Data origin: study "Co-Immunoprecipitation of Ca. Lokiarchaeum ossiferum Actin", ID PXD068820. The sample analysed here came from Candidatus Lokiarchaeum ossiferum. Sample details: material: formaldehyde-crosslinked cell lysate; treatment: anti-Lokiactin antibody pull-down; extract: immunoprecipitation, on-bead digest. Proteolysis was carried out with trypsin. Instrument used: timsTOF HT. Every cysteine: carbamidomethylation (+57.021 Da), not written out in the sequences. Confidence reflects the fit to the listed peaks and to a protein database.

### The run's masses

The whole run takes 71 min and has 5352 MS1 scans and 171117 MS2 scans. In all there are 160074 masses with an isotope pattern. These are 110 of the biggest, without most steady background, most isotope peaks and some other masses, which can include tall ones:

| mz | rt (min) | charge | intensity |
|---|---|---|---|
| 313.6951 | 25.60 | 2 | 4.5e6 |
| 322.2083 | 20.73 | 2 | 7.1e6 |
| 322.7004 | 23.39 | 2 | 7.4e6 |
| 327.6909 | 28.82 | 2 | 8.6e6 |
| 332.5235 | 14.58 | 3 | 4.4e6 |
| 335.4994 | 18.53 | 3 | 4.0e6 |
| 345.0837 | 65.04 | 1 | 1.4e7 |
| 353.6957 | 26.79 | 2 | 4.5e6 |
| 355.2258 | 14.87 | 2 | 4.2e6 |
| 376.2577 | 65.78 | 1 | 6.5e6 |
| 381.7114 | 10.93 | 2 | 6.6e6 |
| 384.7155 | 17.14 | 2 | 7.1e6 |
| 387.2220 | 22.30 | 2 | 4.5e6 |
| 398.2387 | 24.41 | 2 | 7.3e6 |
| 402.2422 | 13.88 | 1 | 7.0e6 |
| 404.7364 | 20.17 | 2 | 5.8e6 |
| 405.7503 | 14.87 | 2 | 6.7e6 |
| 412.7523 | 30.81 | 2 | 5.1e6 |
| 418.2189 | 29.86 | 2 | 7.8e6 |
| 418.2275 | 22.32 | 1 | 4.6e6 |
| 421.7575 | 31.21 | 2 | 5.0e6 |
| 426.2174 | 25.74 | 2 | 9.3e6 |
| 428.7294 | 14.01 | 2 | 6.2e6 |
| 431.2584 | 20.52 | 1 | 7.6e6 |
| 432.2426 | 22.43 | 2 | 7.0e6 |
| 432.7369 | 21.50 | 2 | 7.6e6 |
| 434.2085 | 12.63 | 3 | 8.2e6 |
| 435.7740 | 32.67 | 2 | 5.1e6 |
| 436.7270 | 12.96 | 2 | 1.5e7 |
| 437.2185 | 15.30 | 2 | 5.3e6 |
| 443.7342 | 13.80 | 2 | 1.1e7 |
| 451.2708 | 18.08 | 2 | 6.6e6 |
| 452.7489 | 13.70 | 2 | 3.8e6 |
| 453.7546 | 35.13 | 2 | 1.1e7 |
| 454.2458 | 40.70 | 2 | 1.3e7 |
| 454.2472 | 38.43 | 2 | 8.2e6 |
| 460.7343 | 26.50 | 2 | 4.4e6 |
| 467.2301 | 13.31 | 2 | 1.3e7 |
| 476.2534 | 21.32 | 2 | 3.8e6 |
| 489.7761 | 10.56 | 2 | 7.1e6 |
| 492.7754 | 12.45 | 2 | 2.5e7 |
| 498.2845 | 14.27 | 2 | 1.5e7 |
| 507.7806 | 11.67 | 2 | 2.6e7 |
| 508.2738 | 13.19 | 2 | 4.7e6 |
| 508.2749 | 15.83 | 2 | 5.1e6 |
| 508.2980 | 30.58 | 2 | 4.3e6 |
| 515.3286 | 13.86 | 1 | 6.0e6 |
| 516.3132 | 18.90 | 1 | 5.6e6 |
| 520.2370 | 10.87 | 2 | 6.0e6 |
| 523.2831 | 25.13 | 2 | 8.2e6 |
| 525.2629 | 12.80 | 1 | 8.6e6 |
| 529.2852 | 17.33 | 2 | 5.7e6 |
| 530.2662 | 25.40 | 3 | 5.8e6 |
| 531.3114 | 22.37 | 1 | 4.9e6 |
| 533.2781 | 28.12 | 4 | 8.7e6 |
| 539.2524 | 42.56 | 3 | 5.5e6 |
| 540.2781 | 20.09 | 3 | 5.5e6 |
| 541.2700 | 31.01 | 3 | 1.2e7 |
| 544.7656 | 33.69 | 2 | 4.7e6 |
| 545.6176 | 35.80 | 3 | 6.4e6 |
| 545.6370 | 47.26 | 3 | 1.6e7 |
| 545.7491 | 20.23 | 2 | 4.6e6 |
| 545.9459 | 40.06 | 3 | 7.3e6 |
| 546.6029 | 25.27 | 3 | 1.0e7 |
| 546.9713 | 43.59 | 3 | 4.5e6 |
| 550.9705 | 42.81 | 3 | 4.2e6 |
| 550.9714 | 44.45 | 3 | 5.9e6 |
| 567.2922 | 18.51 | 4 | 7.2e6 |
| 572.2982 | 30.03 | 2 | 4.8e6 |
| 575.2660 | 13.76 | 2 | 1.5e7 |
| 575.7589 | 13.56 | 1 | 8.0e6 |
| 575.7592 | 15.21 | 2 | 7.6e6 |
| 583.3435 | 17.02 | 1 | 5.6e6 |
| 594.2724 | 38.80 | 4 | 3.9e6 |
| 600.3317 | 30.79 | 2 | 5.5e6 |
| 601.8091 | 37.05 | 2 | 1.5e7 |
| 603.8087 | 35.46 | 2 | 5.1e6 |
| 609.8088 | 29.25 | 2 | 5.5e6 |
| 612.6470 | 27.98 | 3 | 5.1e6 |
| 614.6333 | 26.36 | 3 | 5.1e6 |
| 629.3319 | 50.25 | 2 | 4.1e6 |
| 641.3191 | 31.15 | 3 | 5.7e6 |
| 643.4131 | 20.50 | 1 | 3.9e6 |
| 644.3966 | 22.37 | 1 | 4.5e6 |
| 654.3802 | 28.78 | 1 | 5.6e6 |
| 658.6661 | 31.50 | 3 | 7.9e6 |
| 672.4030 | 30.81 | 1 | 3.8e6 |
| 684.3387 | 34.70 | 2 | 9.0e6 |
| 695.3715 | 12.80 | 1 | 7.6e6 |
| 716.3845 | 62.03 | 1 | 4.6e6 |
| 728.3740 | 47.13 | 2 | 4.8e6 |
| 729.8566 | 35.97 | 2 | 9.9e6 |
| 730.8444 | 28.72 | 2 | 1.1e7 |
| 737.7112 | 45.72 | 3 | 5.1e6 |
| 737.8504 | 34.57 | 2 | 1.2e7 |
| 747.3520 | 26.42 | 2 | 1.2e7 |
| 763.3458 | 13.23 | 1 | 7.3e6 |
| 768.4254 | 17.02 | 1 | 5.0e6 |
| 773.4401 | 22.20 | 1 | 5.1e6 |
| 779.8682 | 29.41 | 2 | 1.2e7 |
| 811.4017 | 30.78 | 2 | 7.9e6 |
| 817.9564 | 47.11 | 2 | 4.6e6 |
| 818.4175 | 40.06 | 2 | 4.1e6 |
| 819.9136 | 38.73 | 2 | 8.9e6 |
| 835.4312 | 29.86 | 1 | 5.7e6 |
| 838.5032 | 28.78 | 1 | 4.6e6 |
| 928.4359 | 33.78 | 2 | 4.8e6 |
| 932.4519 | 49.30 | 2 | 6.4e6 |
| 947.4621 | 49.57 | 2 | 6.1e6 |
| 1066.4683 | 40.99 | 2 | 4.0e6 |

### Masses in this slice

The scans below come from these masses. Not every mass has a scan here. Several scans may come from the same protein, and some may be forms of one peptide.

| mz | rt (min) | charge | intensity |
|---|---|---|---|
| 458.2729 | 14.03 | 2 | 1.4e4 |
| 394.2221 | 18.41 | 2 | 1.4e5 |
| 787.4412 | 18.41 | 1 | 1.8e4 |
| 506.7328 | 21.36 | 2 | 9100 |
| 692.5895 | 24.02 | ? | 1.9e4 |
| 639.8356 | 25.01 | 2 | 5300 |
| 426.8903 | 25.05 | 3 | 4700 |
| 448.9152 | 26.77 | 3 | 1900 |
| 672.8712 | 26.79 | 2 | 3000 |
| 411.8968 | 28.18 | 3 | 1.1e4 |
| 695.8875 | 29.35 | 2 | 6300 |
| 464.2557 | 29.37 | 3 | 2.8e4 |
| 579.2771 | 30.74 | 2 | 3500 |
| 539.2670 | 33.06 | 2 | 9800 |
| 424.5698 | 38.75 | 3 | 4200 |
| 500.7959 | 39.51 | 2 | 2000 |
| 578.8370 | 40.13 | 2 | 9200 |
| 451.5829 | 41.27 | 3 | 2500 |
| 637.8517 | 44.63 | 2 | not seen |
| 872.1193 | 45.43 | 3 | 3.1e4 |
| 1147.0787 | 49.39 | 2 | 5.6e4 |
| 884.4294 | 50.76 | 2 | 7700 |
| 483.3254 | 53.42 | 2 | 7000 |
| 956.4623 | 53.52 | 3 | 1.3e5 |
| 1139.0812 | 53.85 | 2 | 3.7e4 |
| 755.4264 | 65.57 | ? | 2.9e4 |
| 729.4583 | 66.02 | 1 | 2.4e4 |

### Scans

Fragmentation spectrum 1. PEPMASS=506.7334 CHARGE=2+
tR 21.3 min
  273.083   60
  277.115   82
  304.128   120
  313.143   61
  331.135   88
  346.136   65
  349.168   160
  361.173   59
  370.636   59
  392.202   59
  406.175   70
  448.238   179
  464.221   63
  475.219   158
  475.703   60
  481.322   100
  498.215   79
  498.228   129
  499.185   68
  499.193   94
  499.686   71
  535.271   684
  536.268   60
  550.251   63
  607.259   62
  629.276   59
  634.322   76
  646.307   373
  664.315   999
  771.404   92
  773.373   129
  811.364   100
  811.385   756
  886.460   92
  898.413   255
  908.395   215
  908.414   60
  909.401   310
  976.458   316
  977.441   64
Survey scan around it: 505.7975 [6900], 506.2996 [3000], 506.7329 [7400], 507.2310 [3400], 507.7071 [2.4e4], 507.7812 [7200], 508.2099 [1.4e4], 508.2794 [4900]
Best candidate: NSFESVSDK [very high]
Source protein: BAR domain-containing protein (NEF87_001895, A0ABY6HQ20)
Ion assignments:
  273.083   60 <unknown>
  277.115   82 <int. FE>
  304.128   120 <unknown>
  313.143   61 <unknown>
  331.135   88 <b3-H2O>
  346.136   65 <unknown>
  349.168   160 <y3>
  361.173   59 <unknown>
  370.636   59 <unknown>
  392.202   59 <unknown>
  406.175   70 <unknown>
  448.238   179 <y4>
  464.221   63 <unknown>
  475.219   158 <unknown>
  475.703   60 <unknown>
  481.322   100 <unknown>
  498.215   79 <precursor-NH3++>
  498.228   129 <unknown>
  499.185   68 <unknown>
  499.193   94 <unknown>
  499.686   71 <unknown>
  535.271   684 <y5>
  536.268   60 <unknown>
  550.251   63 <unknown>
  607.259   62 <unknown>
  629.276   59 <unknown>
  634.322   76 <unknown>
  646.307   373 <y6-H2O>
  664.315   999 <y6>
  771.404   92 <unknown>
  773.373   129 <unknown>
  811.364   100 <unknown>
  811.385   756 <y7>
  886.460   92 <unknown>
  898.413   255 <y8>
  908.395   215 <unknown>
  908.414   60 <unknown>
  909.401   310 <unknown>
  976.458   316 <unknown>
  977.441   64 <unknown>

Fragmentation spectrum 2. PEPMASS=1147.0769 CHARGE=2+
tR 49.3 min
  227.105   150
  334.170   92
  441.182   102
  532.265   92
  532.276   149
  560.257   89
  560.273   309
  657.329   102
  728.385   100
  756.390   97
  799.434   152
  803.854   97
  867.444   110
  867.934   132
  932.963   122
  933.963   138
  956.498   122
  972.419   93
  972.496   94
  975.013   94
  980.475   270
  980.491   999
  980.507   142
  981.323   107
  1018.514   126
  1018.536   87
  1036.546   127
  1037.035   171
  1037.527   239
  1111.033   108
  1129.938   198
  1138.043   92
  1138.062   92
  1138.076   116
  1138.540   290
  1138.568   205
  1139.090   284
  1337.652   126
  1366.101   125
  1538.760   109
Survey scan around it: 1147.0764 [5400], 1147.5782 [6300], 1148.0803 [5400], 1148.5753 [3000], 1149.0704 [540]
Best candidate: GYLPEPVTVTW[Dioxidation]NSGTLTNGVR [low]
Ion assignments:
  227.105   150 <int. PE>
  334.170   92 <b3>
  441.182   102 <unknown>
  532.265   92 <unknown>
  532.276   149 <a5>
  560.257   89 <unknown>
  560.273   309 <b5>
  657.329   102 <b6>
  728.385   100 <unknown>
  756.390   97 <b7>
  799.434   152 <y8-H2O>
  803.854   97 <unknown>
  867.444   110 <y16++>
  867.934   132 <unknown>
  932.963   122 <unknown>
  933.963   138 <unknown>
  956.498   122 <b9>
  972.419   93 <unknown>
  972.496   94 <unknown>
  975.013   94 <unknown>
  980.475   270 <unknown>
  980.491   999 <y18++>
  980.507   142 <unknown>
  981.323   107 <unknown>
  1018.514   126 <unknown>
  1018.536   87 <y10>
  1036.546   127 <unknown>
  1037.035   171 <y19++>
  1037.527   239 <y19++ isotope>
  1111.033   108 <unknown>
  1129.938   198 <unknown>
  1138.043   92 <unknown>
  1138.062   92 <unknown>
  1138.076   116 <precursor-H2O++>
  1138.540   290 <unknown>
  1138.568   205 <precursor-NH3++>
  1139.090   284 <unknown>
  1337.652   126 <y12>
  1366.101   125 <unknown>
  1538.760   109 <unknown>

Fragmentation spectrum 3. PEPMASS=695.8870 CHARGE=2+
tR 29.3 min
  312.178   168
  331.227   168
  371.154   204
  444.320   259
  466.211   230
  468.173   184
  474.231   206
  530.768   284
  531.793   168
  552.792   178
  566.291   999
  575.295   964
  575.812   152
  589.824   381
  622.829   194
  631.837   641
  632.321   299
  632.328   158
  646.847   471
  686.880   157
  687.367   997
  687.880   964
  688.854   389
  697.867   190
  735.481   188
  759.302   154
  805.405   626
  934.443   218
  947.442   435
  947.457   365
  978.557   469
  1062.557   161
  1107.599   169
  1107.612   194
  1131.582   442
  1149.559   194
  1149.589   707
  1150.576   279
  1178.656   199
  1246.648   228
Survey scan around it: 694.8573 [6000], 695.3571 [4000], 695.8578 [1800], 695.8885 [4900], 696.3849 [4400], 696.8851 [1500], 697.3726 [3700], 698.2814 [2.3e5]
Best candidate: KISKEDMDLAIK [very high]
Source protein: Archaeal histone A (NEF87_000915, A0ABY6HML1)
Ion assignments:
  312.178   168 <unknown>
  331.227   168 <unknown>
  371.154   204 <unknown>
  444.320   259 <y4>
  466.211   230 <unknown>
  468.173   184 <unknown>
  474.231   206 <b8++>
  530.768   284 <b9++>
  531.793   168 <unknown>
  552.792   178 <unknown>
  566.291   999 <b10++>
  575.295   964 <y10++>
  575.812   152 <unknown>
  589.824   381 <unknown>
  622.829   194 <b11++>
  631.837   641 <y11++>
  632.321   299 <unknown>
  632.328   158 <unknown>
  646.847   471 <unknown>
  686.880   157 <precursor-H2O++>
  687.367   997 <precursor-NH3++>
  687.880   964 <unknown>
  688.854   389 <unknown>
  697.867   190 <unknown>
  735.481   188 <unknown>
  759.302   154 <unknown>
  805.405   626 <y7>
  934.443   218 <y8>
  947.442   435 <unknown>
  947.457   365 <b8>
  978.557   469 <unknown>
  1062.557   161 <y9>
  1107.599   169 <unknown>
  1107.612   194 <unknown>
  1131.582   442 <b10>
  1149.559   194 <unknown>
  1149.589   707 <y10>
  1150.576   279 <unknown>
  1178.656   199 <unknown>
  1246.648   228 <unknown>

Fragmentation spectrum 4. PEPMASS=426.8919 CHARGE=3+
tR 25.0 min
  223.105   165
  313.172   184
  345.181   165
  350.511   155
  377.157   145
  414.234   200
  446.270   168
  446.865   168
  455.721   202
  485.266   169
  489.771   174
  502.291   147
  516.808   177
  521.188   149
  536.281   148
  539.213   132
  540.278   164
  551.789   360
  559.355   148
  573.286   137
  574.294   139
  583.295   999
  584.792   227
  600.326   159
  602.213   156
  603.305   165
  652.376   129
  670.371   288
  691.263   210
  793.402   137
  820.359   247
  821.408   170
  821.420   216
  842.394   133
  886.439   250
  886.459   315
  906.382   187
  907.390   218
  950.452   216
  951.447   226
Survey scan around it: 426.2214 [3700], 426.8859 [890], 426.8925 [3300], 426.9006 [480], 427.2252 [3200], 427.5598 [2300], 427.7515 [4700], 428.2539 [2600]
Best candidate: ISKEDM[Oxidation]DLAIK [very high]
Source protein: Archaeal histone A (NEF87_000915, A0ABY6HML1)
Ion assignments:
  223.105   165 <unknown>
  313.172   184 <unknown>
  345.181   165 <y6-NH3++>
  350.511   155 <unknown>
  377.157   145 <unknown>
  414.234   200 <unknown>
  446.270   168 <unknown>
  446.865   168 <unknown>
  455.721   202 <unknown>
  485.266   169 <unknown>
  489.771   174 <unknown>
  502.291   147 <unknown>
  516.808   177 <unknown>
  521.188   149 <unknown>
  536.281   148 <unknown>
  539.213   132 <unknown>
  540.278   164 <unknown>
  551.789   360 <unknown>
  559.355   148 <y5>
  573.286   137 <b5>
  574.294   139 <y10-H2O++>
  583.295   999 <y10++>
  584.792   227 <unknown>
  600.326   159 <unknown>
  602.213   156 <unknown>
  603.305   165 <unknown>
  652.376   129 <unknown>
  670.371   288 <unknown>
  691.263   210 <unknown>
  793.402   137 <unknown>
  820.359   247 <unknown>
  821.408   170 <y7>
  821.420   216 <unknown>
  842.394   133 <unknown>
  886.439   250 <unknown>
  886.459   315 <y8-CH4SO>
  906.382   187 <unknown>
  907.390   218 <unknown>
  950.452   216 <y8>
  951.447   226 <y8 isotope>

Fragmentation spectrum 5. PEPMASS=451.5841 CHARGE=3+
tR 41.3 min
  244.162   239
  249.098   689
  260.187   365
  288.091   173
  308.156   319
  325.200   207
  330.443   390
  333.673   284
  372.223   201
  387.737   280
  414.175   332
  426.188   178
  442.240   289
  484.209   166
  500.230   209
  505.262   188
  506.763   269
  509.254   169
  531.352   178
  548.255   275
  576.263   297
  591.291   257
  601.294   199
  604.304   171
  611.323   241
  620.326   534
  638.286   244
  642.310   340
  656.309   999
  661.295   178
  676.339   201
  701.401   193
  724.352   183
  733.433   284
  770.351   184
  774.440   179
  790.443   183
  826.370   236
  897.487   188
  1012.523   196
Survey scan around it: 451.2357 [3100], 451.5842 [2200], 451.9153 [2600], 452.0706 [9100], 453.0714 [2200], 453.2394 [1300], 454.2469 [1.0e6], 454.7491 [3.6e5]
Best candidate: LGGIDQFHIGAPK [high]
Source protein: Ribulose bisphosphate carboxylase large chain (NEF87_003640, A0ABY6HV16)
Ion assignments:
  244.162   239 <y2>
  249.098   689 <unknown>
  260.187   365 <unknown>
  288.091   173 <unknown>
  308.156   319 <unknown>
  325.200   207 <unknown>
  330.443   390 <unknown>
  333.673   284 <unknown>
  372.223   201 <y4>
  387.737   280 <unknown>
  414.175   332 <unknown>
  426.188   178 <unknown>
  442.240   289 <unknown>
  484.209   166 <unknown>
  500.230   209 <unknown>
  505.262   188 <unknown>
  506.763   269 <y9++>
  509.254   169 <unknown>
  531.352   178 <unknown>
  548.255   275 <unknown>
  576.263   297 <unknown>
  591.291   257 <unknown>
  601.294   199 <unknown>
  604.304   171 <unknown>
  611.323   241 <y12-H2O++>
  620.326   534 <y12++>
  638.286   244 <unknown>
  642.310   340 <unknown>
  656.309   999 <unknown>
  661.295   178 <unknown>
  676.339   201 <unknown>
  701.401   193 <unknown>
  724.352   183 <unknown>
  733.433   284 <unknown>
  770.351   184 <unknown>
  774.440   179 <unknown>
  790.443   183 <unknown>
  826.370   236 <unknown>
  897.487   188 <y8>
  1012.523   196 <y9>

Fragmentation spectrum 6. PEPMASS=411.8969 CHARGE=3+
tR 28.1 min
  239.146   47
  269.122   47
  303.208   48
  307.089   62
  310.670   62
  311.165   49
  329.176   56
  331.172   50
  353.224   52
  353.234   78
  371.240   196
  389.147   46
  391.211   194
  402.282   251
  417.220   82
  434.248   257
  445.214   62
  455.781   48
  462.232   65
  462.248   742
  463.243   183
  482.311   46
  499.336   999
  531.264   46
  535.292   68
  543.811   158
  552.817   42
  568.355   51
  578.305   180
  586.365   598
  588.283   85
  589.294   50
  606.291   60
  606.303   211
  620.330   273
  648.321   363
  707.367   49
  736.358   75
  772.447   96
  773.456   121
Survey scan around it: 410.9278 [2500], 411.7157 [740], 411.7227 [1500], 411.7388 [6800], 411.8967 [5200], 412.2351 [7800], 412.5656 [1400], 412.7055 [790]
Best candidate: RSFAWSPVRK [very high]
Source protein: Archaeal histone A (NEF87_000915, A0ABY6HML1)
Ion assignments:
  239.146   47 <unknown>
  269.122   47 <unknown>
  303.208   48 <y2>
  307.089   62 <unknown>
  310.670   62 <unknown>
  311.165   49 <unknown>
  329.176   56 <unknown>
  331.172   50 <unknown>
  353.224   52 <unknown>
  353.234   78 <unknown>
  371.240   196 <unknown>
  389.147   46 <unknown>
  391.211   194 <b3>
  402.282   251 <y3>
  417.220   82 <unknown>
  434.248   257 <unknown>
  445.214   62 <b4-NH3>
  455.781   48 <unknown>
  462.232   65 <unknown>
  462.248   742 <b4>
  463.243   183 <unknown>
  482.311   46 <y4-NH3>
  499.336   999 <y4>
  531.264   46 <unknown>
  535.292   68 <b9-H2O++>
  543.811   158 <unknown>
  552.817   42 <unknown>
  568.355   51 <y5-H2O>
  578.305   180 <unknown>
  586.365   598 <y5>
  588.283   85 <unknown>
  589.294   50 <unknown>
  606.291   60 <unknown>
  606.303   211 <unknown>
  620.330   273 <a5>
  648.321   363 <b5>
  707.367   49 <unknown>
  736.358   75 <unknown>
  772.447   96 <y6>
  773.456   121 <unknown>

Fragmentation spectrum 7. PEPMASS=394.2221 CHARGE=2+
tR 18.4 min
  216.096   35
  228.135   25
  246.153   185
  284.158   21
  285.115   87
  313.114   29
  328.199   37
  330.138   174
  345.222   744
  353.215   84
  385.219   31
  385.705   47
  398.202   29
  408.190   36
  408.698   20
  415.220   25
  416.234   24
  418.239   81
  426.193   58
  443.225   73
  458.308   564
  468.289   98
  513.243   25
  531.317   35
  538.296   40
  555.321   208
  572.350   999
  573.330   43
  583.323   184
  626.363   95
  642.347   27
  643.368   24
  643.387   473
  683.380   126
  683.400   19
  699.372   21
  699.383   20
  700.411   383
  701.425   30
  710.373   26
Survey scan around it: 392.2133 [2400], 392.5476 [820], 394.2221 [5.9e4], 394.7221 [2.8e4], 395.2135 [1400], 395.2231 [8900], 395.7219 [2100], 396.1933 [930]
Best candidate: SGANIVAR [very high]
Source protein: Archaeal histone A (NEF87_000915, A0ABY6HML1)
Ion assignments:
  216.096   35 <b3>
  228.135   25 <int. NI>
  246.153   185 <y2>
  284.158   21 <unknown>
  285.115   87 <unknown>
  313.114   29 <b4-NH3>
  328.199   37 <y3-NH3>
  330.138   174 <b4>
  345.222   744 <y3>
  353.215   84 <unknown>
  385.219   31 <precursor-H2O++>
  385.705   47 <precursor-NH3++>
  398.202   29 <unknown>
  408.190   36 <unknown>
  408.698   20 <unknown>
  415.220   25 <unknown>
  416.234   24 <unknown>
  418.239   81 <unknown>
  426.193   58 <b5-NH3>
  443.225   73 <b5>
  458.308   564 <y4>
  468.289   98 <unknown>
  513.243   25 <unknown>
  531.317   35 <unknown>
  538.296   40 <unknown>
  555.321   208 <y5-NH3>
  572.350   999 <y5>
  573.330   43 <unknown>
  583.323   184 <unknown>
  626.363   95 <y6-NH3>
  642.347   27 <unknown>
  643.368   24 <unknown>
  643.387   473 <y6>
  683.380   126 <y7-NH3>
  683.400   19 <unknown>
  699.372   21 <unknown>
  699.383   20 <unknown>
  700.411   383 <y7>
  701.425   30 <unknown>
  710.373   26 <unknown>

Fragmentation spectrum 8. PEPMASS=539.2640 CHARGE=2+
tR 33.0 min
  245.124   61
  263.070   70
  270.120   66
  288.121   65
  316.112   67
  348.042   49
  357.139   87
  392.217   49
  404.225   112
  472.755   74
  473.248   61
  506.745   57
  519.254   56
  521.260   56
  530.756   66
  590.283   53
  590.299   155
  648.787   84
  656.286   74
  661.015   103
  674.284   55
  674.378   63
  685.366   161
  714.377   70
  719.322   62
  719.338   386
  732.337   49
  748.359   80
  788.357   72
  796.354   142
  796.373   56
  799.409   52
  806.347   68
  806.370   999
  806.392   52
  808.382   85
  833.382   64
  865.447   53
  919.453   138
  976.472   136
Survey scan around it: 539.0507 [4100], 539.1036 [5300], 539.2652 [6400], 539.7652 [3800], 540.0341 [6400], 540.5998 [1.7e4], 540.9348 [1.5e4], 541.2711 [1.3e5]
Best candidate: TGLSEADWAK [very high]
Source protein: Ribulose bisphosphate carboxylase large chain (NEF87_003640, A0ABY6HV16)
Ion assignments:
  245.124   61 <unknown>
  263.070   70 <unknown>
  270.120   66 <unknown>
  288.121   65 <int. SEA>
  316.112   67 <int. EAD>
  348.042   49 <unknown>
  357.139   87 <unknown>
  392.217   49 <unknown>
  404.225   112 <y3>
  472.755   74 <unknown>
  473.248   61 <unknown>
  506.745   57 <unknown>
  519.254   56 <y4>
  521.260   56 <unknown>
  530.756   66 <precursor-NH3++>
  590.283   53 <unknown>
  590.299   155 <y5>
  648.787   84 <unknown>
  656.286   74 <b7-H2O>
  661.015   103 <unknown>
  674.284   55 <unknown>
  674.378   63 <unknown>
  685.366   161 <unknown>
  714.377   70 <unknown>
  719.322   62 <unknown>
  719.338   386 <y6>
  732.337   49 <unknown>
  748.359   80 <unknown>
  788.357   72 <y7-H2O>
  796.354   142 <unknown>
  796.373   56 <unknown>
  799.409   52 <unknown>
  806.347   68 <unknown>
  806.370   999 <y7>
  806.392   52 <unknown>
  808.382   85 <unknown>
  833.382   64 <unknown>
  865.447   53 <unknown>
  919.453   138 <y8>
  976.472   136 <y9>

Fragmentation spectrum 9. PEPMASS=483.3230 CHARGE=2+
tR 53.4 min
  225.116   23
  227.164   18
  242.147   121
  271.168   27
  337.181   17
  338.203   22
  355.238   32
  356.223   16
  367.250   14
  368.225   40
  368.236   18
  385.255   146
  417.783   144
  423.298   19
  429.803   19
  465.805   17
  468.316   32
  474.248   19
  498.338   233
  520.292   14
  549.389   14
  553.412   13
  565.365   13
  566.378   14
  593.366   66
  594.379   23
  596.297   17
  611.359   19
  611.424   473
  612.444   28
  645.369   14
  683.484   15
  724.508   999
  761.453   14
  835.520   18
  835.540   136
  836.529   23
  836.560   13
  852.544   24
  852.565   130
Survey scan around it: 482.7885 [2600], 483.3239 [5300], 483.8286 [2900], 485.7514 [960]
Best candidate: IQLIIPIR [high]
Source protein: Ribosome maturation protein SDO1 (NEF87_002552, A0ABY6HV81)
Ion assignments:
  225.116   23 <unknown>
  227.164   18 <unknown>
  242.147   121 <b2>
  271.168   27 <unknown>
  337.181   17 <unknown>
  338.203   22 <b3-NH3>
  355.238   32 <b3>
  356.223   16 <unknown>
  367.250   14 <unknown>
  368.225   40 <y3-NH3>
  368.236   18 <unknown>
  385.255   146 <y3>
  417.783   144 <unknown>
  423.298   19 <unknown>
  429.803   19 <unknown>
  465.805   17 <unknown>
  468.316   32 <b4>
  474.248   19 <unknown>
  498.338   233 <y4>
  520.292   14 <unknown>
  549.389   14 <unknown>
  553.412   13 <unknown>
  565.365   13 <unknown>
  566.378   14 <unknown>
  593.366   66 <unknown>
  594.379   23 <unknown>
  596.297   17 <unknown>
  611.359   19 <unknown>
  611.424   473 <y5>
  612.444   28 <unknown>
  645.369   14 <unknown>
  683.484   15 <unknown>
  724.508   999 <y6>
  761.453   14 <unknown>
  835.520   18 <unknown>
  835.540   136 <y7-NH3>
  836.529   23 <unknown>
  836.560   13 <unknown>
  852.544   24 <unknown>
  852.565   130 <y7>

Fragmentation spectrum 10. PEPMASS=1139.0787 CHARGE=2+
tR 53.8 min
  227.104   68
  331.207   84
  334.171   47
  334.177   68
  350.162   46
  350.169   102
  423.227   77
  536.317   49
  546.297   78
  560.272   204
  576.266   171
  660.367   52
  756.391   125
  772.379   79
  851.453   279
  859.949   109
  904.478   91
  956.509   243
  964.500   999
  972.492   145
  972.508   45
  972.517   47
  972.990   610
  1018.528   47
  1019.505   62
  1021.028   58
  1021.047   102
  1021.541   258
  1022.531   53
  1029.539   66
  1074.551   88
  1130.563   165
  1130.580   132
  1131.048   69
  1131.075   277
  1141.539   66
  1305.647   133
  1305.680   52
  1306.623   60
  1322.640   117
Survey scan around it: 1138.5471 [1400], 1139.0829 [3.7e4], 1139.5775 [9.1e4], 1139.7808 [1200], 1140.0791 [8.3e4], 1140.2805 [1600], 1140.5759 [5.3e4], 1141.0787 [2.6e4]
Best candidate: no confident match

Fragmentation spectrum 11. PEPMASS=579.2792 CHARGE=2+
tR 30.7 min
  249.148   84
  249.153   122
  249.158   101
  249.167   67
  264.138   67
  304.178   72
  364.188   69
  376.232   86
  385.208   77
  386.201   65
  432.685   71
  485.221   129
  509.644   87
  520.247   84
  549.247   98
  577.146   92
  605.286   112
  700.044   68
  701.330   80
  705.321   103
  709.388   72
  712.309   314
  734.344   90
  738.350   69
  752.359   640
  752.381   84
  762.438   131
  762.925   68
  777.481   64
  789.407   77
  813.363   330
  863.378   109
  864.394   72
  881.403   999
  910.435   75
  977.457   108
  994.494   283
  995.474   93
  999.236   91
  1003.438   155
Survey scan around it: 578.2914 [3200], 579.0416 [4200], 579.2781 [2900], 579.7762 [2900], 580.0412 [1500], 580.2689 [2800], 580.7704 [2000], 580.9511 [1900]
Best candidate: YLEFSENQK [high]
Source protein: Uncharacterized protein (NEF87_004636, A0ABY6HYD1)
Ion assignments:
  249.148   84 <unknown>
  249.153   122 <unknown>
  249.158   101 <a2>
  249.167   67 <unknown>
  264.138   67 <unknown>
  304.178   72 <unknown>
  364.188   69 <unknown>
  376.232   86 <unknown>
  385.208   77 <unknown>
  386.201   65 <unknown>
  432.685   71 <y7-NH3++>
  485.221   129 <unknown>
  509.644   87 <unknown>
  520.247   84 <unknown>
  549.247   98 <unknown>
  577.146   92 <unknown>
  605.286   112 <y5>
  700.044   68 <unknown>
  701.330   80 <unknown>
  705.321   103 <unknown>
  709.388   72 <unknown>
  712.309   314 <unknown>
  734.344   90 <y6-H2O>
  738.350   69 <unknown>
  752.359   640 <y6>
  752.381   84 <unknown>
  762.438   131 <unknown>
  762.925   68 <unknown>
  777.481   64 <unknown>
  789.407   77 <unknown>
  813.363   330 <unknown>
  863.378   109 <y7-H2O>
  864.394   72 <unknown>
  881.403   999 <y7>
  910.435   75 <unknown>
  977.457   108 <y8-NH3>
  994.494   283 <y8>
  995.474   93 <unknown>
  999.236   91 <unknown>
  1003.438   155 <unknown>

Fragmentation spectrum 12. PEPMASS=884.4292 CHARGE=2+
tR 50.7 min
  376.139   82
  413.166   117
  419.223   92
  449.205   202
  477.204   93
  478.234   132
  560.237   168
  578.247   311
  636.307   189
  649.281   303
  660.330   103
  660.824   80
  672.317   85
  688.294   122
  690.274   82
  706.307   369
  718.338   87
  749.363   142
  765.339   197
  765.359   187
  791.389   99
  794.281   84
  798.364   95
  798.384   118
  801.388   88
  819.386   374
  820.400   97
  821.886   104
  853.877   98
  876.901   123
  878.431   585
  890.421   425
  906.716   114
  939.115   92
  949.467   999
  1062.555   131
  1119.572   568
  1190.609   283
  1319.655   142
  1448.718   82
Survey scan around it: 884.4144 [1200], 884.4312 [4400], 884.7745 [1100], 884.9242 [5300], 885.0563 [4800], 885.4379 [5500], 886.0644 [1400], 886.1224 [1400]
Best candidate: no peptide assigned

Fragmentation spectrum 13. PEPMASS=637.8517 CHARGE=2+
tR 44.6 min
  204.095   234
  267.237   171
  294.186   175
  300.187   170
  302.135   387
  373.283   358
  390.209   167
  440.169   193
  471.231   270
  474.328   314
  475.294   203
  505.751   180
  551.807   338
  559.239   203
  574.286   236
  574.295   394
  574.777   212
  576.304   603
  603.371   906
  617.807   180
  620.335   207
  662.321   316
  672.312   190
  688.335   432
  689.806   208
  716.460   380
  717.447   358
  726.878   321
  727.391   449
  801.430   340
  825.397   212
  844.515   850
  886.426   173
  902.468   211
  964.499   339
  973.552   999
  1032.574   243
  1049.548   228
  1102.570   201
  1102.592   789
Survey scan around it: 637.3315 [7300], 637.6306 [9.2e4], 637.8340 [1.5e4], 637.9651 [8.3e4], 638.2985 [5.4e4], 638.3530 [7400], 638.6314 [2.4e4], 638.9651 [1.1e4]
Best candidate: TAEEQIETILK [very high]
Source protein: Ribosome maturation protein SDO1 (NEF87_002552, A0ABY6HV81)
Ion assignments:
  204.095   234 <unknown>
  267.237   171 <unknown>
  294.186   175 <unknown>
  300.187   170 <unknown>
  302.135   387 <b3>
  373.283   358 <y3>
  390.209   167 <unknown>
  440.169   193 <unknown>
  471.231   270 <unknown>
  474.328   314 <y4>
  475.294   203 <unknown>
  505.751   180 <unknown>
  551.807   338 <y9++>
  559.239   203 <b5>
  574.286   236 <unknown>
  574.295   394 <unknown>
  574.777   212 <unknown>
  576.304   603 <unknown>
  603.371   906 <y5>
  617.807   180 <unknown>
  620.335   207 <unknown>
  662.321   316 <unknown>
  672.312   190 <b6>
  688.335   432 <unknown>
  689.806   208 <unknown>
  716.460   380 <y6>
  717.447   358 <unknown>
  726.878   321 <unknown>
  727.391   449 <unknown>
  801.430   340 <unknown>
  825.397   212 <unknown>
  844.515   850 <y7>
  886.426   173 <unknown>
  902.468   211 <unknown>
  964.499   339 <unknown>
  973.552   999 <y8>
  1032.574   243 <unknown>
  1049.548   228 <unknown>
  1102.570   201 <unknown>
  1102.592   789 <y9>

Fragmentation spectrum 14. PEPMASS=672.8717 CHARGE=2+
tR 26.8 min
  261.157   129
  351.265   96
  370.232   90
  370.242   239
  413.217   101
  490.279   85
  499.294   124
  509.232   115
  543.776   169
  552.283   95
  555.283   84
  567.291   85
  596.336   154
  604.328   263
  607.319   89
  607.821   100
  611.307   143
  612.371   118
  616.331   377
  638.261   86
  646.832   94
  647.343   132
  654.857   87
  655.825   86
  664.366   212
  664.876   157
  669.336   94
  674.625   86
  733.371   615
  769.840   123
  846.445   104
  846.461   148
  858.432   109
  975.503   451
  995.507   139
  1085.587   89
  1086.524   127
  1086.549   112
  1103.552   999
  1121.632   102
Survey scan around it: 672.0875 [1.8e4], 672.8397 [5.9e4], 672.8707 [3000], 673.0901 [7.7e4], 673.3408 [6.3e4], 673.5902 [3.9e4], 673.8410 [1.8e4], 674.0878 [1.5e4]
Best candidate: LKQEIETELNK [very high]
Source protein: Actin, cytoplasmic 2 (NEF87_000411, A0ABY6HKS1)
Ion assignments:
  261.157   129 <y2>
  351.265   96 <unknown>
  370.232   90 <unknown>
  370.242   239 <b3>
  413.217   101 <b7-NH3++>
  490.279   85 <unknown>
  499.294   124 <b4>
  509.232   115 <unknown>
  543.776   169 <y9-NH3++>
  552.283   95 <y9++>
  555.283   84 <unknown>
  567.291   85 <unknown>
  596.336   154 <unknown>
  604.328   263 <y5>
  607.319   89 <y10-H2O++>
  607.821   100 <y10-NH3++>
  611.307   143 <unknown>
  612.371   118 <b5>
  616.331   377 <y10++>
  638.261   86 <unknown>
  646.832   94 <unknown>
  647.343   132 <unknown>
  654.857   87 <unknown>
  655.825   86 <unknown>
  664.366   212 <precursor-NH3++>
  664.876   157 <unknown>
  669.336   94 <unknown>
  674.625   86 <unknown>
  733.371   615 <y6>
  769.840   123 <unknown>
  846.445   104 <unknown>
  846.461   148 <y7>
  858.432   109 <unknown>
  975.503   451 <y8>
  995.507   139 <unknown>
  1085.587   89 <unknown>
  1086.524   127 <y9-NH3>
  1086.549   112 <unknown>
  1103.552   999 <y9>
  1121.632   102 <unknown>

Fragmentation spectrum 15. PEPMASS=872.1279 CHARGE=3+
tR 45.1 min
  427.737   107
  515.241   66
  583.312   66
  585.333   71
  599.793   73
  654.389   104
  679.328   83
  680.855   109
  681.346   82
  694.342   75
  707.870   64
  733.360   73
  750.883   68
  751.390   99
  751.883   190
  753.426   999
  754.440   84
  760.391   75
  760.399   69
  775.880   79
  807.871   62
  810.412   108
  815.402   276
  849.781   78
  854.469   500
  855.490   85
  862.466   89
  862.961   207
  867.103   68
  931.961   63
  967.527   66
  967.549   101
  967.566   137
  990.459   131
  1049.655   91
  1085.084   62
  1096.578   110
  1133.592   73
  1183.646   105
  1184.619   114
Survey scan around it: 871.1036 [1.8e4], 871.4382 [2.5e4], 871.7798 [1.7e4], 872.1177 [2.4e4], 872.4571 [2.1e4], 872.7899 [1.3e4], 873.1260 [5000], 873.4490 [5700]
Best candidate: TFTVTEKPEVIDASELTAAVTTYK [low]
Ion assignments:
  427.737   107 <y8++>
  515.241   66 <unknown>
  583.312   66 <y11-H2O++>
  585.333   71 <unknown>
  599.793   73 <unknown>
  654.389   104 <unknown>
  679.328   83 <b6>
  680.855   109 <b12++>
  681.346   82 <unknown>
  694.342   75 <unknown>
  707.870   64 <b13-NH3++>
  733.360   73 <unknown>
  750.883   68 <b14-H2O++>
  751.390   99 <b14-H2O++ isotope>
  751.883   190 <unknown>
  753.426   999 <y7>
  754.440   84 <unknown>
  760.391   75 <unknown>
  760.399   69 <unknown>
  775.880   79 <unknown>
  807.871   62 <unknown>
  810.412   108 <unknown>
  815.402   276 <b15-H2O++>
  849.781   78 <unknown>
  854.469   500 <y8>
  855.490   85 <unknown>
  862.466   89 <unknown>
  862.961   207 <unknown>
  867.103   68 <unknown>
  931.961   63 <unknown>
  967.527   66 <unknown>
  967.549   101 <y9>
  967.566   137 <unknown>
  990.459   131 <unknown>
  1049.655   91 <unknown>
  1085.084   62 <unknown>
  1096.578   110 <y10>
  1133.592   73 <unknown>
  1183.646   105 <unknown>
  1184.619   114 <unknown>

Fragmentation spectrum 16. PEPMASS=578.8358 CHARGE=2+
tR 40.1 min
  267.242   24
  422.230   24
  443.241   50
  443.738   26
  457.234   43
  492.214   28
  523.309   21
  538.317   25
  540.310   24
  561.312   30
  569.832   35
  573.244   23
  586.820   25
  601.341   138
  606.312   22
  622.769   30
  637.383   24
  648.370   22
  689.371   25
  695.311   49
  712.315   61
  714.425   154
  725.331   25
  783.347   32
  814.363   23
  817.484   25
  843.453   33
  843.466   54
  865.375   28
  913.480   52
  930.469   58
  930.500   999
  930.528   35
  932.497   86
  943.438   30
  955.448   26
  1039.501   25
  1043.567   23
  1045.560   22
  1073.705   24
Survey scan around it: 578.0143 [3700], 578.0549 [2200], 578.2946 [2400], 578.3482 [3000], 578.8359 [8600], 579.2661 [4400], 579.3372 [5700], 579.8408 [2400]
Best candidate: IISELQNIAR [very high]
Source protein: Uncharacterized protein (NEF87_004636, A0ABY6HYD1)
Ion assignments:
  267.242   24 <unknown>
  422.230   24 <unknown>
  443.241   50 <unknown>
  443.738   26 <unknown>
  457.234   43 <y8-NH3++>
  492.214   28 <unknown>
  523.309   21 <unknown>
  538.317   25 <b5-H2O>
  540.310   24 <unknown>
  561.312   30 <unknown>
  569.832   35 <precursor-H2O++>
  573.244   23 <unknown>
  586.820   25 <unknown>
  601.341   138 <y5>
  606.312   22 <unknown>
  622.769   30 <unknown>
  637.383   24 <unknown>
  648.370   22 <unknown>
  689.371   25 <unknown>
  695.311   49 <unknown>
  712.315   61 <unknown>
  714.425   154 <y6>
  725.331   25 <unknown>
  783.347   32 <unknown>
  814.363   23 <unknown>
  817.484   25 <unknown>
  843.453   33 <unknown>
  843.466   54 <y7>
  865.375   28 <unknown>
  913.480   52 <y8-NH3>
  930.469   58 <unknown>
  930.500   999 <y8>
  930.528   35 <unknown>
  932.497   86 <unknown>
  943.438   30 <unknown>
  955.448   26 <unknown>
  1039.501   25 <unknown>
  1043.567   23 <unknown>
  1045.560   22 <unknown>
  1073.705   24 <unknown>

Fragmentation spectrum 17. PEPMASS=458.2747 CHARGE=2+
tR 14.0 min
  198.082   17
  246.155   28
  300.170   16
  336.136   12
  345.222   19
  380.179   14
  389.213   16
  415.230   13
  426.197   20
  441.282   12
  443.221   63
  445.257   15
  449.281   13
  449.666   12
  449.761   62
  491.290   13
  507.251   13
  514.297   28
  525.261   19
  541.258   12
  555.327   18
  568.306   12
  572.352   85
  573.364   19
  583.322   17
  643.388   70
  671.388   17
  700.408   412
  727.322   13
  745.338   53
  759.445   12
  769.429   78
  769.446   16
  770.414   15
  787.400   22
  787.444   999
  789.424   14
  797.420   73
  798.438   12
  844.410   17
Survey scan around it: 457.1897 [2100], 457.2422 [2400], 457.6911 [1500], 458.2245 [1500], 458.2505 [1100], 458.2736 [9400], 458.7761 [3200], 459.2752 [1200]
Relative to scan 7, this peptide measures about 128.11 Da heavier. The peaks in common include scan 7's y2, y3, y5, y6 and y7.
Best candidate: KSGANIVAR [very high]
Source protein: Archaeal histone A (NEF87_000915, A0ABY6HML1)
Ion assignments:
  198.082   17 <unknown>
  246.155   28 <y2>
  300.170   16 <unknown>
  336.136   12 <unknown>
  345.222   19 <y3>
  380.179   14 <unknown>
  389.213   16 <unknown>
  415.230   13 <unknown>
  426.197   20 <unknown>
  441.282   12 <y4-NH3>
  443.221   63 <unknown>
  445.257   15 <unknown>
  449.281   13 <unknown>
  449.666   12 <unknown>
  449.761   62 <precursor-NH3++>
  491.290   13 <unknown>
  507.251   13 <unknown>
  514.297   28 <unknown>
  525.261   19 <unknown>
  541.258   12 <unknown>
  555.327   18 <y5-NH3>
  568.306   12 <unknown>
  572.352   85 <y5>
  573.364   19 <unknown>
  583.322   17 <unknown>
  643.388   70 <y6>
  671.388   17 <unknown>
  700.408   412 <y7>
  727.322   13 <unknown>
  745.338   53 <unknown>
  759.445   12 <unknown>
  769.429   78 <y8-H2O>
  769.446   16 <unknown>
  770.414   15 <y8-NH3>
  787.400   22 <unknown>
  787.444   999 <y8>
  789.424   14 <unknown>
  797.420   73 <unknown>
  798.438   12 <unknown>
  844.410   17 <unknown>

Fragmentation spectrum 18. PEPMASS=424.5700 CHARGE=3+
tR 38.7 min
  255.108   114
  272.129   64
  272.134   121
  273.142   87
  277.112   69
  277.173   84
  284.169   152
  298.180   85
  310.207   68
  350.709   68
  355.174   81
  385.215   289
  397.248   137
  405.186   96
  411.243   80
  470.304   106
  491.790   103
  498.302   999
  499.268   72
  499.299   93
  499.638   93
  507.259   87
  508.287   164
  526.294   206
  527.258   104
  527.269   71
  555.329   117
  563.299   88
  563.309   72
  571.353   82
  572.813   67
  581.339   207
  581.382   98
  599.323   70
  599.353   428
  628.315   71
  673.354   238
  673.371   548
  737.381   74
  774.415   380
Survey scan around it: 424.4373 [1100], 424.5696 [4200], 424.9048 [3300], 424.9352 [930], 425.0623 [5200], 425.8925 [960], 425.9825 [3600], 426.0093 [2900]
Best candidate: DRLLTFELHK [high]
Source protein: Uncharacterized protein (NEF87_004636, A0ABY6HYD1)
Ion assignments:
  255.108   114 <b2-NH3>
  272.129   64 <unknown>
  272.134   121 <b2>
  273.142   87 <unknown>
  277.112   69 <unknown>
  277.173   84 <unknown>
  284.169   152 <y2>
  298.180   85 <unknown>
  310.207   68 <unknown>
  350.709   68 <unknown>
  355.174   81 <unknown>
  385.215   289 <b3>
  397.248   137 <unknown>
  405.186   96 <unknown>
  411.243   80 <unknown>
  470.304   106 <a4>
  491.790   103 <y8-H2O++>
  498.302   999 <b4>
  499.268   72 <unknown>
  499.299   93 <unknown>
  499.638   93 <unknown>
  507.259   87 <unknown>
  508.287   164 <y4-H2O>
  526.294   206 <y4>
  527.258   104 <int. FELH>
  527.269   71 <unknown>
  555.329   117 <unknown>
  563.299   88 <unknown>
  563.309   72 <b9++>
  571.353   82 <a5>
  572.813   67 <unknown>
  581.339   207 <b5-H2O>
  581.382   98 <unknown>
  599.323   70 <unknown>
  599.353   428 <b5>
  628.315   71 <unknown>
  673.354   238 <unknown>
  673.371   548 <y5>
  737.381   74 <unknown>
  774.415   380 <y6>

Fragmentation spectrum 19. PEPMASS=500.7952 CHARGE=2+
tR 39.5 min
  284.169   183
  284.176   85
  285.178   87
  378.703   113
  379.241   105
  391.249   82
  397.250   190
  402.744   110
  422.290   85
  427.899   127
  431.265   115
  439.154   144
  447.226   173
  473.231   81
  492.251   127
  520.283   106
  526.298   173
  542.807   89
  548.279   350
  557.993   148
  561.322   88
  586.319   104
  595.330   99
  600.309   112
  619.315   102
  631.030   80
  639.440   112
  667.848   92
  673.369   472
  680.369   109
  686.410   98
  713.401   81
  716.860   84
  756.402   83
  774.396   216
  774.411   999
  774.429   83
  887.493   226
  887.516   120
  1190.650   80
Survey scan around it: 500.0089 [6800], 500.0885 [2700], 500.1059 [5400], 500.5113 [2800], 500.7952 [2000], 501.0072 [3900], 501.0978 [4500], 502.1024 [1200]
Relative to scan 18, the neutral mass is about 271.11 Da lighter. Shared peaks include that scan's y2, y4, y5 and y6.
Best candidate: LLTFELHK [very high]
Source protein: Uncharacterized protein (NEF87_004636, A0ABY6HYD1)
Ion assignments:
  284.169   183 <y2>
  284.176   85 <unknown>
  285.178   87 <unknown>
  378.703   113 <y6-H2O++>
  379.241   105 <y3-H2O>
  391.249   82 <unknown>
  397.250   190 <y3>
  402.744   110 <unknown>
  422.290   85 <unknown>
  427.899   127 <unknown>
  431.265   115 <unknown>
  439.154   144 <unknown>
  447.226   173 <unknown>
  473.231   81 <unknown>
  492.251   127 <unknown>
  520.283   106 <unknown>
  526.298   173 <y4>
  542.807   89 <unknown>
  548.279   350 <unknown>
  557.993   148 <unknown>
  561.322   88 <unknown>
  586.319   104 <b5-H2O>
  595.330   99 <unknown>
  600.309   112 <unknown>
  619.315   102 <unknown>
  631.030   80 <unknown>
  639.440   112 <unknown>
  667.848   92 <unknown>
  673.369   472 <y5>
  680.369   109 <unknown>
  686.410   98 <unknown>
  713.401   81 <unknown>
  716.860   84 <unknown>
  756.402   83 <y6-H2O>
  774.396   216 <unknown>
  774.411   999 <y6>
  774.429   83 <unknown>
  887.493   226 <y7>
  887.516   120 <unknown>
  1190.650   80 <unknown>

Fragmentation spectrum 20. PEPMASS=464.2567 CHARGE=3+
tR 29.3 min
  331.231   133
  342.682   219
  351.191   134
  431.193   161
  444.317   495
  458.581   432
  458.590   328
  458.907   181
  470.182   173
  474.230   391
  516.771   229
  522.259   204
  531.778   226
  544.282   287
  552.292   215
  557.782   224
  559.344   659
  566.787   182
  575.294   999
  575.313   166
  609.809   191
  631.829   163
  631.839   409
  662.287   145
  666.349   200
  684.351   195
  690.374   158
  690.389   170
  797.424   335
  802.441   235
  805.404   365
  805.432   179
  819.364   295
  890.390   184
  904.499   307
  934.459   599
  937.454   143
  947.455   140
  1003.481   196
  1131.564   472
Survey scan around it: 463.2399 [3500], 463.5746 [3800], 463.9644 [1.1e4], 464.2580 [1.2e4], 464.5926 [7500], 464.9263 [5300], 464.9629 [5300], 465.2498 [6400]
Same neutral mass as scan 3, at another charge and at about the same time. Shared peaks include that scan's b8, b8++, b10, y4, y7, y8, y10++ and y11++.
Best candidate: KISKEDMDLAIK [very high]
Source protein: Archaeal histone A (NEF87_000915, A0ABY6HML1)
Ion assignments:
  331.231   133 <y3>
  342.682   219 <b6-NH3++>
  351.191   134 <b6++>
  431.193   161 <int. MDLA>
  444.317   495 <y4>
  458.581   432 <precursor-NH3+++>
  458.590   328 <unknown>
  458.907   181 <unknown>
  470.182   173 <unknown>
  474.230   391 <b8++>
  516.771   229 <unknown>
  522.259   204 <b9-NH3++>
  531.778   226 <y9++>
  544.282   287 <unknown>
  552.292   215 <unknown>
  557.782   224 <b10-NH3++>
  559.344   659 <y5>
  566.787   182 <y10-NH3++>
  575.294   999 <y10++>
  575.313   166 <unknown>
  609.809   191 <unknown>
  631.829   163 <unknown>
  631.839   409 <y11++>
  662.287   145 <unknown>
  666.349   200 <unknown>
  684.351   195 <b6-NH3>
  690.374   158 <unknown>
  690.389   170 <y6>
  797.424   335 <unknown>
  802.441   235 <unknown>
  805.404   365 <y7>
  805.432   179 <unknown>
  819.364   295 <unknown>
  890.390   184 <unknown>
  904.499   307 <unknown>
  934.459   599 <y8>
  937.454   143 <unknown>
  947.455   140 <b8>
  1003.481   196 <unknown>
  1131.564   472 <b10>

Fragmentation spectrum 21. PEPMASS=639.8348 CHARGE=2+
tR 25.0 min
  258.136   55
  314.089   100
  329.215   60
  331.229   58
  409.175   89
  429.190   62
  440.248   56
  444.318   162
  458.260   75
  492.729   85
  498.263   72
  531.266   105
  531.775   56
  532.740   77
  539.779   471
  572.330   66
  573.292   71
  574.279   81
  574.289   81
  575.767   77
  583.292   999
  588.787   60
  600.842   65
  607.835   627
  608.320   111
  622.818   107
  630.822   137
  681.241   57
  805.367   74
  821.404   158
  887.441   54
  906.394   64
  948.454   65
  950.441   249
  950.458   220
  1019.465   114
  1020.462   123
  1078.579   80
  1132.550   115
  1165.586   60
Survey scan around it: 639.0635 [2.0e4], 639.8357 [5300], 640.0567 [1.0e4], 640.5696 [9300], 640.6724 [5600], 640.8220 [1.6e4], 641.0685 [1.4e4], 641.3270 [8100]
The same neutral mass as scan 4, at another charge and at about the same time. Shared peaks include scan 4's b5, y7, y8 and y10++.
Best candidate: ISKEDM[Oxidation]DLAIK [very high]
Source protein: Archaeal histone A (NEF87_000915, A0ABY6HML1)
Ion assignments:
  258.136   55 <unknown>
  314.089   100 <unknown>
  329.215   60 <b3>
  331.229   58 <y3>
  409.175   89 <b7-H2O++>
  429.190   62 <unknown>
  440.248   56 <b4-H2O>
  444.318   162 <y4>
  458.260   75 <b4>
  492.729   85 <unknown>
  498.263   72 <unknown>
  531.266   105 <y9-NH3++>
  531.775   56 <unknown>
  532.740   77 <unknown>
  539.779   471 <y9++>
  572.330   66 <unknown>
  573.292   71 <b5>
  574.279   81 <unknown>
  574.289   81 <y10-H2O++>
  575.767   77 <unknown>
  583.292   999 <y10++>
  588.787   60 <unknown>
  600.842   65 <unknown>
  607.835   627 <precursor-CH4SO++>
  608.320   111 <unknown>
  622.818   107 <unknown>
  630.822   137 <precursor-H2O++>
  681.241   57 <unknown>
  805.367   74 <unknown>
  821.404   158 <y7>
  887.441   54 <unknown>
  906.394   64 <unknown>
  948.454   65 <unknown>
  950.441   249 <unknown>
  950.458   220 <y8>
  1019.465   114 <b9>
  1020.462   123 <b9 isotope>
  1078.579   80 <unknown>
  1132.550   115 <b10>
  1165.586   60 <y10>

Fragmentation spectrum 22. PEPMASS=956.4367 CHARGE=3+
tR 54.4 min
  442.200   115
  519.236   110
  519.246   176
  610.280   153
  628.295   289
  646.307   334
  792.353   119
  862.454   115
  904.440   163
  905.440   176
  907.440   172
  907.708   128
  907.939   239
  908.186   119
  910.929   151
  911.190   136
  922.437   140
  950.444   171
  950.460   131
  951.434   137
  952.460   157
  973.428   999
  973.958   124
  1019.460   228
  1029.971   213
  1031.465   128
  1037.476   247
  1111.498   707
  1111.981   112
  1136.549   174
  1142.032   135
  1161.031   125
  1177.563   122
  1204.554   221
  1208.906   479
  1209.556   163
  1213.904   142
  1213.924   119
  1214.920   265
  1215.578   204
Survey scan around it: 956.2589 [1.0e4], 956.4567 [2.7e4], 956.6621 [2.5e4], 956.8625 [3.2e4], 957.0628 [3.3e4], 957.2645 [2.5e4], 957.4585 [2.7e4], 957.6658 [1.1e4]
Best candidate: ETGATSVYIPSGMVCEHEFYAYIDK [low]
Source protein: Uncharacterized protein (NEF87_004636, A0ABY6HYD1), if the peptide is right
Ion assignments:
  442.200   115 <b5-H2O>
  519.236   110 <unknown>
  519.246   176 <unknown>
  610.280   153 <unknown>
  628.295   289 <b7-H2O>
  646.307   334 <b7>
  792.353   119 <unknown>
  862.454   115 <unknown>
  904.440   163 <b9-H2O>
  905.440   176 <b9-H2O isotope>
  907.440   172 <unknown>
  907.708   128 <unknown>
  907.939   239 <unknown>
  908.186   119 <unknown>
  910.929   151 <unknown>
  911.190   136 <unknown>
  922.437   140 <b9>
  950.444   171 <precursor-H2O+++>
  950.460   131 <unknown>
  951.434   137 <unknown>
  952.460   157 <unknown>
  973.428   999 <y16++>
  973.958   124 <unknown>
  1019.460   228 <unknown>
  1029.971   213 <y17++>
  1031.465   128 <y8-NH3>
  1037.476   247 <unknown>
  1111.498   707 <y18++>
  1111.981   112 <unknown>
  1136.549   174 <unknown>
  1142.032   135 <unknown>
  1161.031   125 <y19++>
  1177.563   122 <unknown>
  1204.554   221 <y20++>
  1208.906   479 <unknown>
  1209.556   163 <unknown>
  1213.904   142 <unknown>
  1213.924   119 <unknown>
  1214.920   265 <unknown>
  1215.578   204 <unknown>

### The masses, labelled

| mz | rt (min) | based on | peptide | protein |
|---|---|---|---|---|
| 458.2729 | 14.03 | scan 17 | KSGANIVAR | Archaeal histone A (A0ABY6HML1) |
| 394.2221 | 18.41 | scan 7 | SGANIVAR | Archaeal histone A (A0ABY6HML1) |
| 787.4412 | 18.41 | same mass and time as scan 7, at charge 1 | SGANIVAR | Archaeal histone A (A0ABY6HML1) |
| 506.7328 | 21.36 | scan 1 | NSFESVSDK | BAR domain-containing protein (A0ABY6HQ20) |
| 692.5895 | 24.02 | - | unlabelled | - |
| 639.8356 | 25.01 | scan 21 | ISKEDM[Oxidation]DLAIK | Archaeal histone A (A0ABY6HML1) |
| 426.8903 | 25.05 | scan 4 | ISKEDM[Oxidation]DLAIK | Archaeal histone A (A0ABY6HML1) |
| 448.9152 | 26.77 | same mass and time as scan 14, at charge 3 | LKQEIETELNK | Actin, cytoplasmic 2 (A0ABY6HKS1) |
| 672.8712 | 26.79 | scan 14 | LKQEIETELNK | Actin, cytoplasmic 2 (A0ABY6HKS1) |
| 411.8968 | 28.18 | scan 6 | RSFAWSPVRK | Archaeal histone A (A0ABY6HML1) |
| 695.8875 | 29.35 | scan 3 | KISKEDMDLAIK | Archaeal histone A (A0ABY6HML1) |
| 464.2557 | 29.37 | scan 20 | KISKEDMDLAIK | Archaeal histone A (A0ABY6HML1) |
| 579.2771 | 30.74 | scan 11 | YLEFSENQK | Uncharacterized protein (A0ABY6HYD1) |
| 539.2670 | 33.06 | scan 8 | TGLSEADWAK | Ribulose bisphosphate carboxylase large chain (A0ABY6HV16) |
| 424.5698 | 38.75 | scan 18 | DRLLTFELHK | Uncharacterized protein (A0ABY6HYD1) |
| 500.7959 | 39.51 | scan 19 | LLTFELHK | Uncharacterized protein (A0ABY6HYD1) |
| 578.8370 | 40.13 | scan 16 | IISELQNIAR | Uncharacterized protein (A0ABY6HYD1) |
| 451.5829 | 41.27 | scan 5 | LGGIDQFHIGAPK | Ribulose bisphosphate carboxylase large chain (A0ABY6HV16) |
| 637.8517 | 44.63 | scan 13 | TAEEQIETILK | Ribosome maturation protein SDO1 (A0ABY6HV81) |
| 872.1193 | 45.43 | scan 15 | TFTVTEKPEVIDASELTAAVTTYK (only a guess) | - |
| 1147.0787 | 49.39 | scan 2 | GYLPEPVTVTW[Dioxidation]NSGTLTNGVR (only a guess) | - |
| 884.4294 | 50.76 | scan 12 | unlabelled | - |
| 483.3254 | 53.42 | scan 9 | IQLIIPIR | Ribosome maturation protein SDO1 (A0ABY6HV81) |
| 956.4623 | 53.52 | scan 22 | ETGATSVYIPSGMVCEHEFYAYIDK (uncertain) | Uncharacterized protein (A0ABY6HYD1), if the peptide is right |
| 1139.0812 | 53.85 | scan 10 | unlabelled | - |
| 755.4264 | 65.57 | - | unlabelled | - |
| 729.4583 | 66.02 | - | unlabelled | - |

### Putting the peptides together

- Scans 3, 4, 6, 7, 17, 20 and 21: 5 peptides of Archaeal histone A (NEF87_000915, A0ABY6HML1). These scans cover residues 6-15, 19-27 and 59-70 of its 72 residues.
- Scans 5 and 8: 2 peptides of Ribulose bisphosphate carboxylase large chain (NEF87_003640, A0ABY6HV16). These scans cover residues 217-226 and 368-380 of its 555 residues.
- Scans 9 and 13: 2 peptides of Ribosome maturation protein SDO1 (NEF87_002552, A0ABY6HV81). These scans cover residues 173-183 and 185-192 of its 264 residues.
- Scans 11, 16, 18 and 19: 4 peptides of Uncharacterized protein (NEF87_004636, A0ABY6HYD1). These scans cover residues 158-166 and 333-352 of its 369 residues. Scan 22 may belong here too.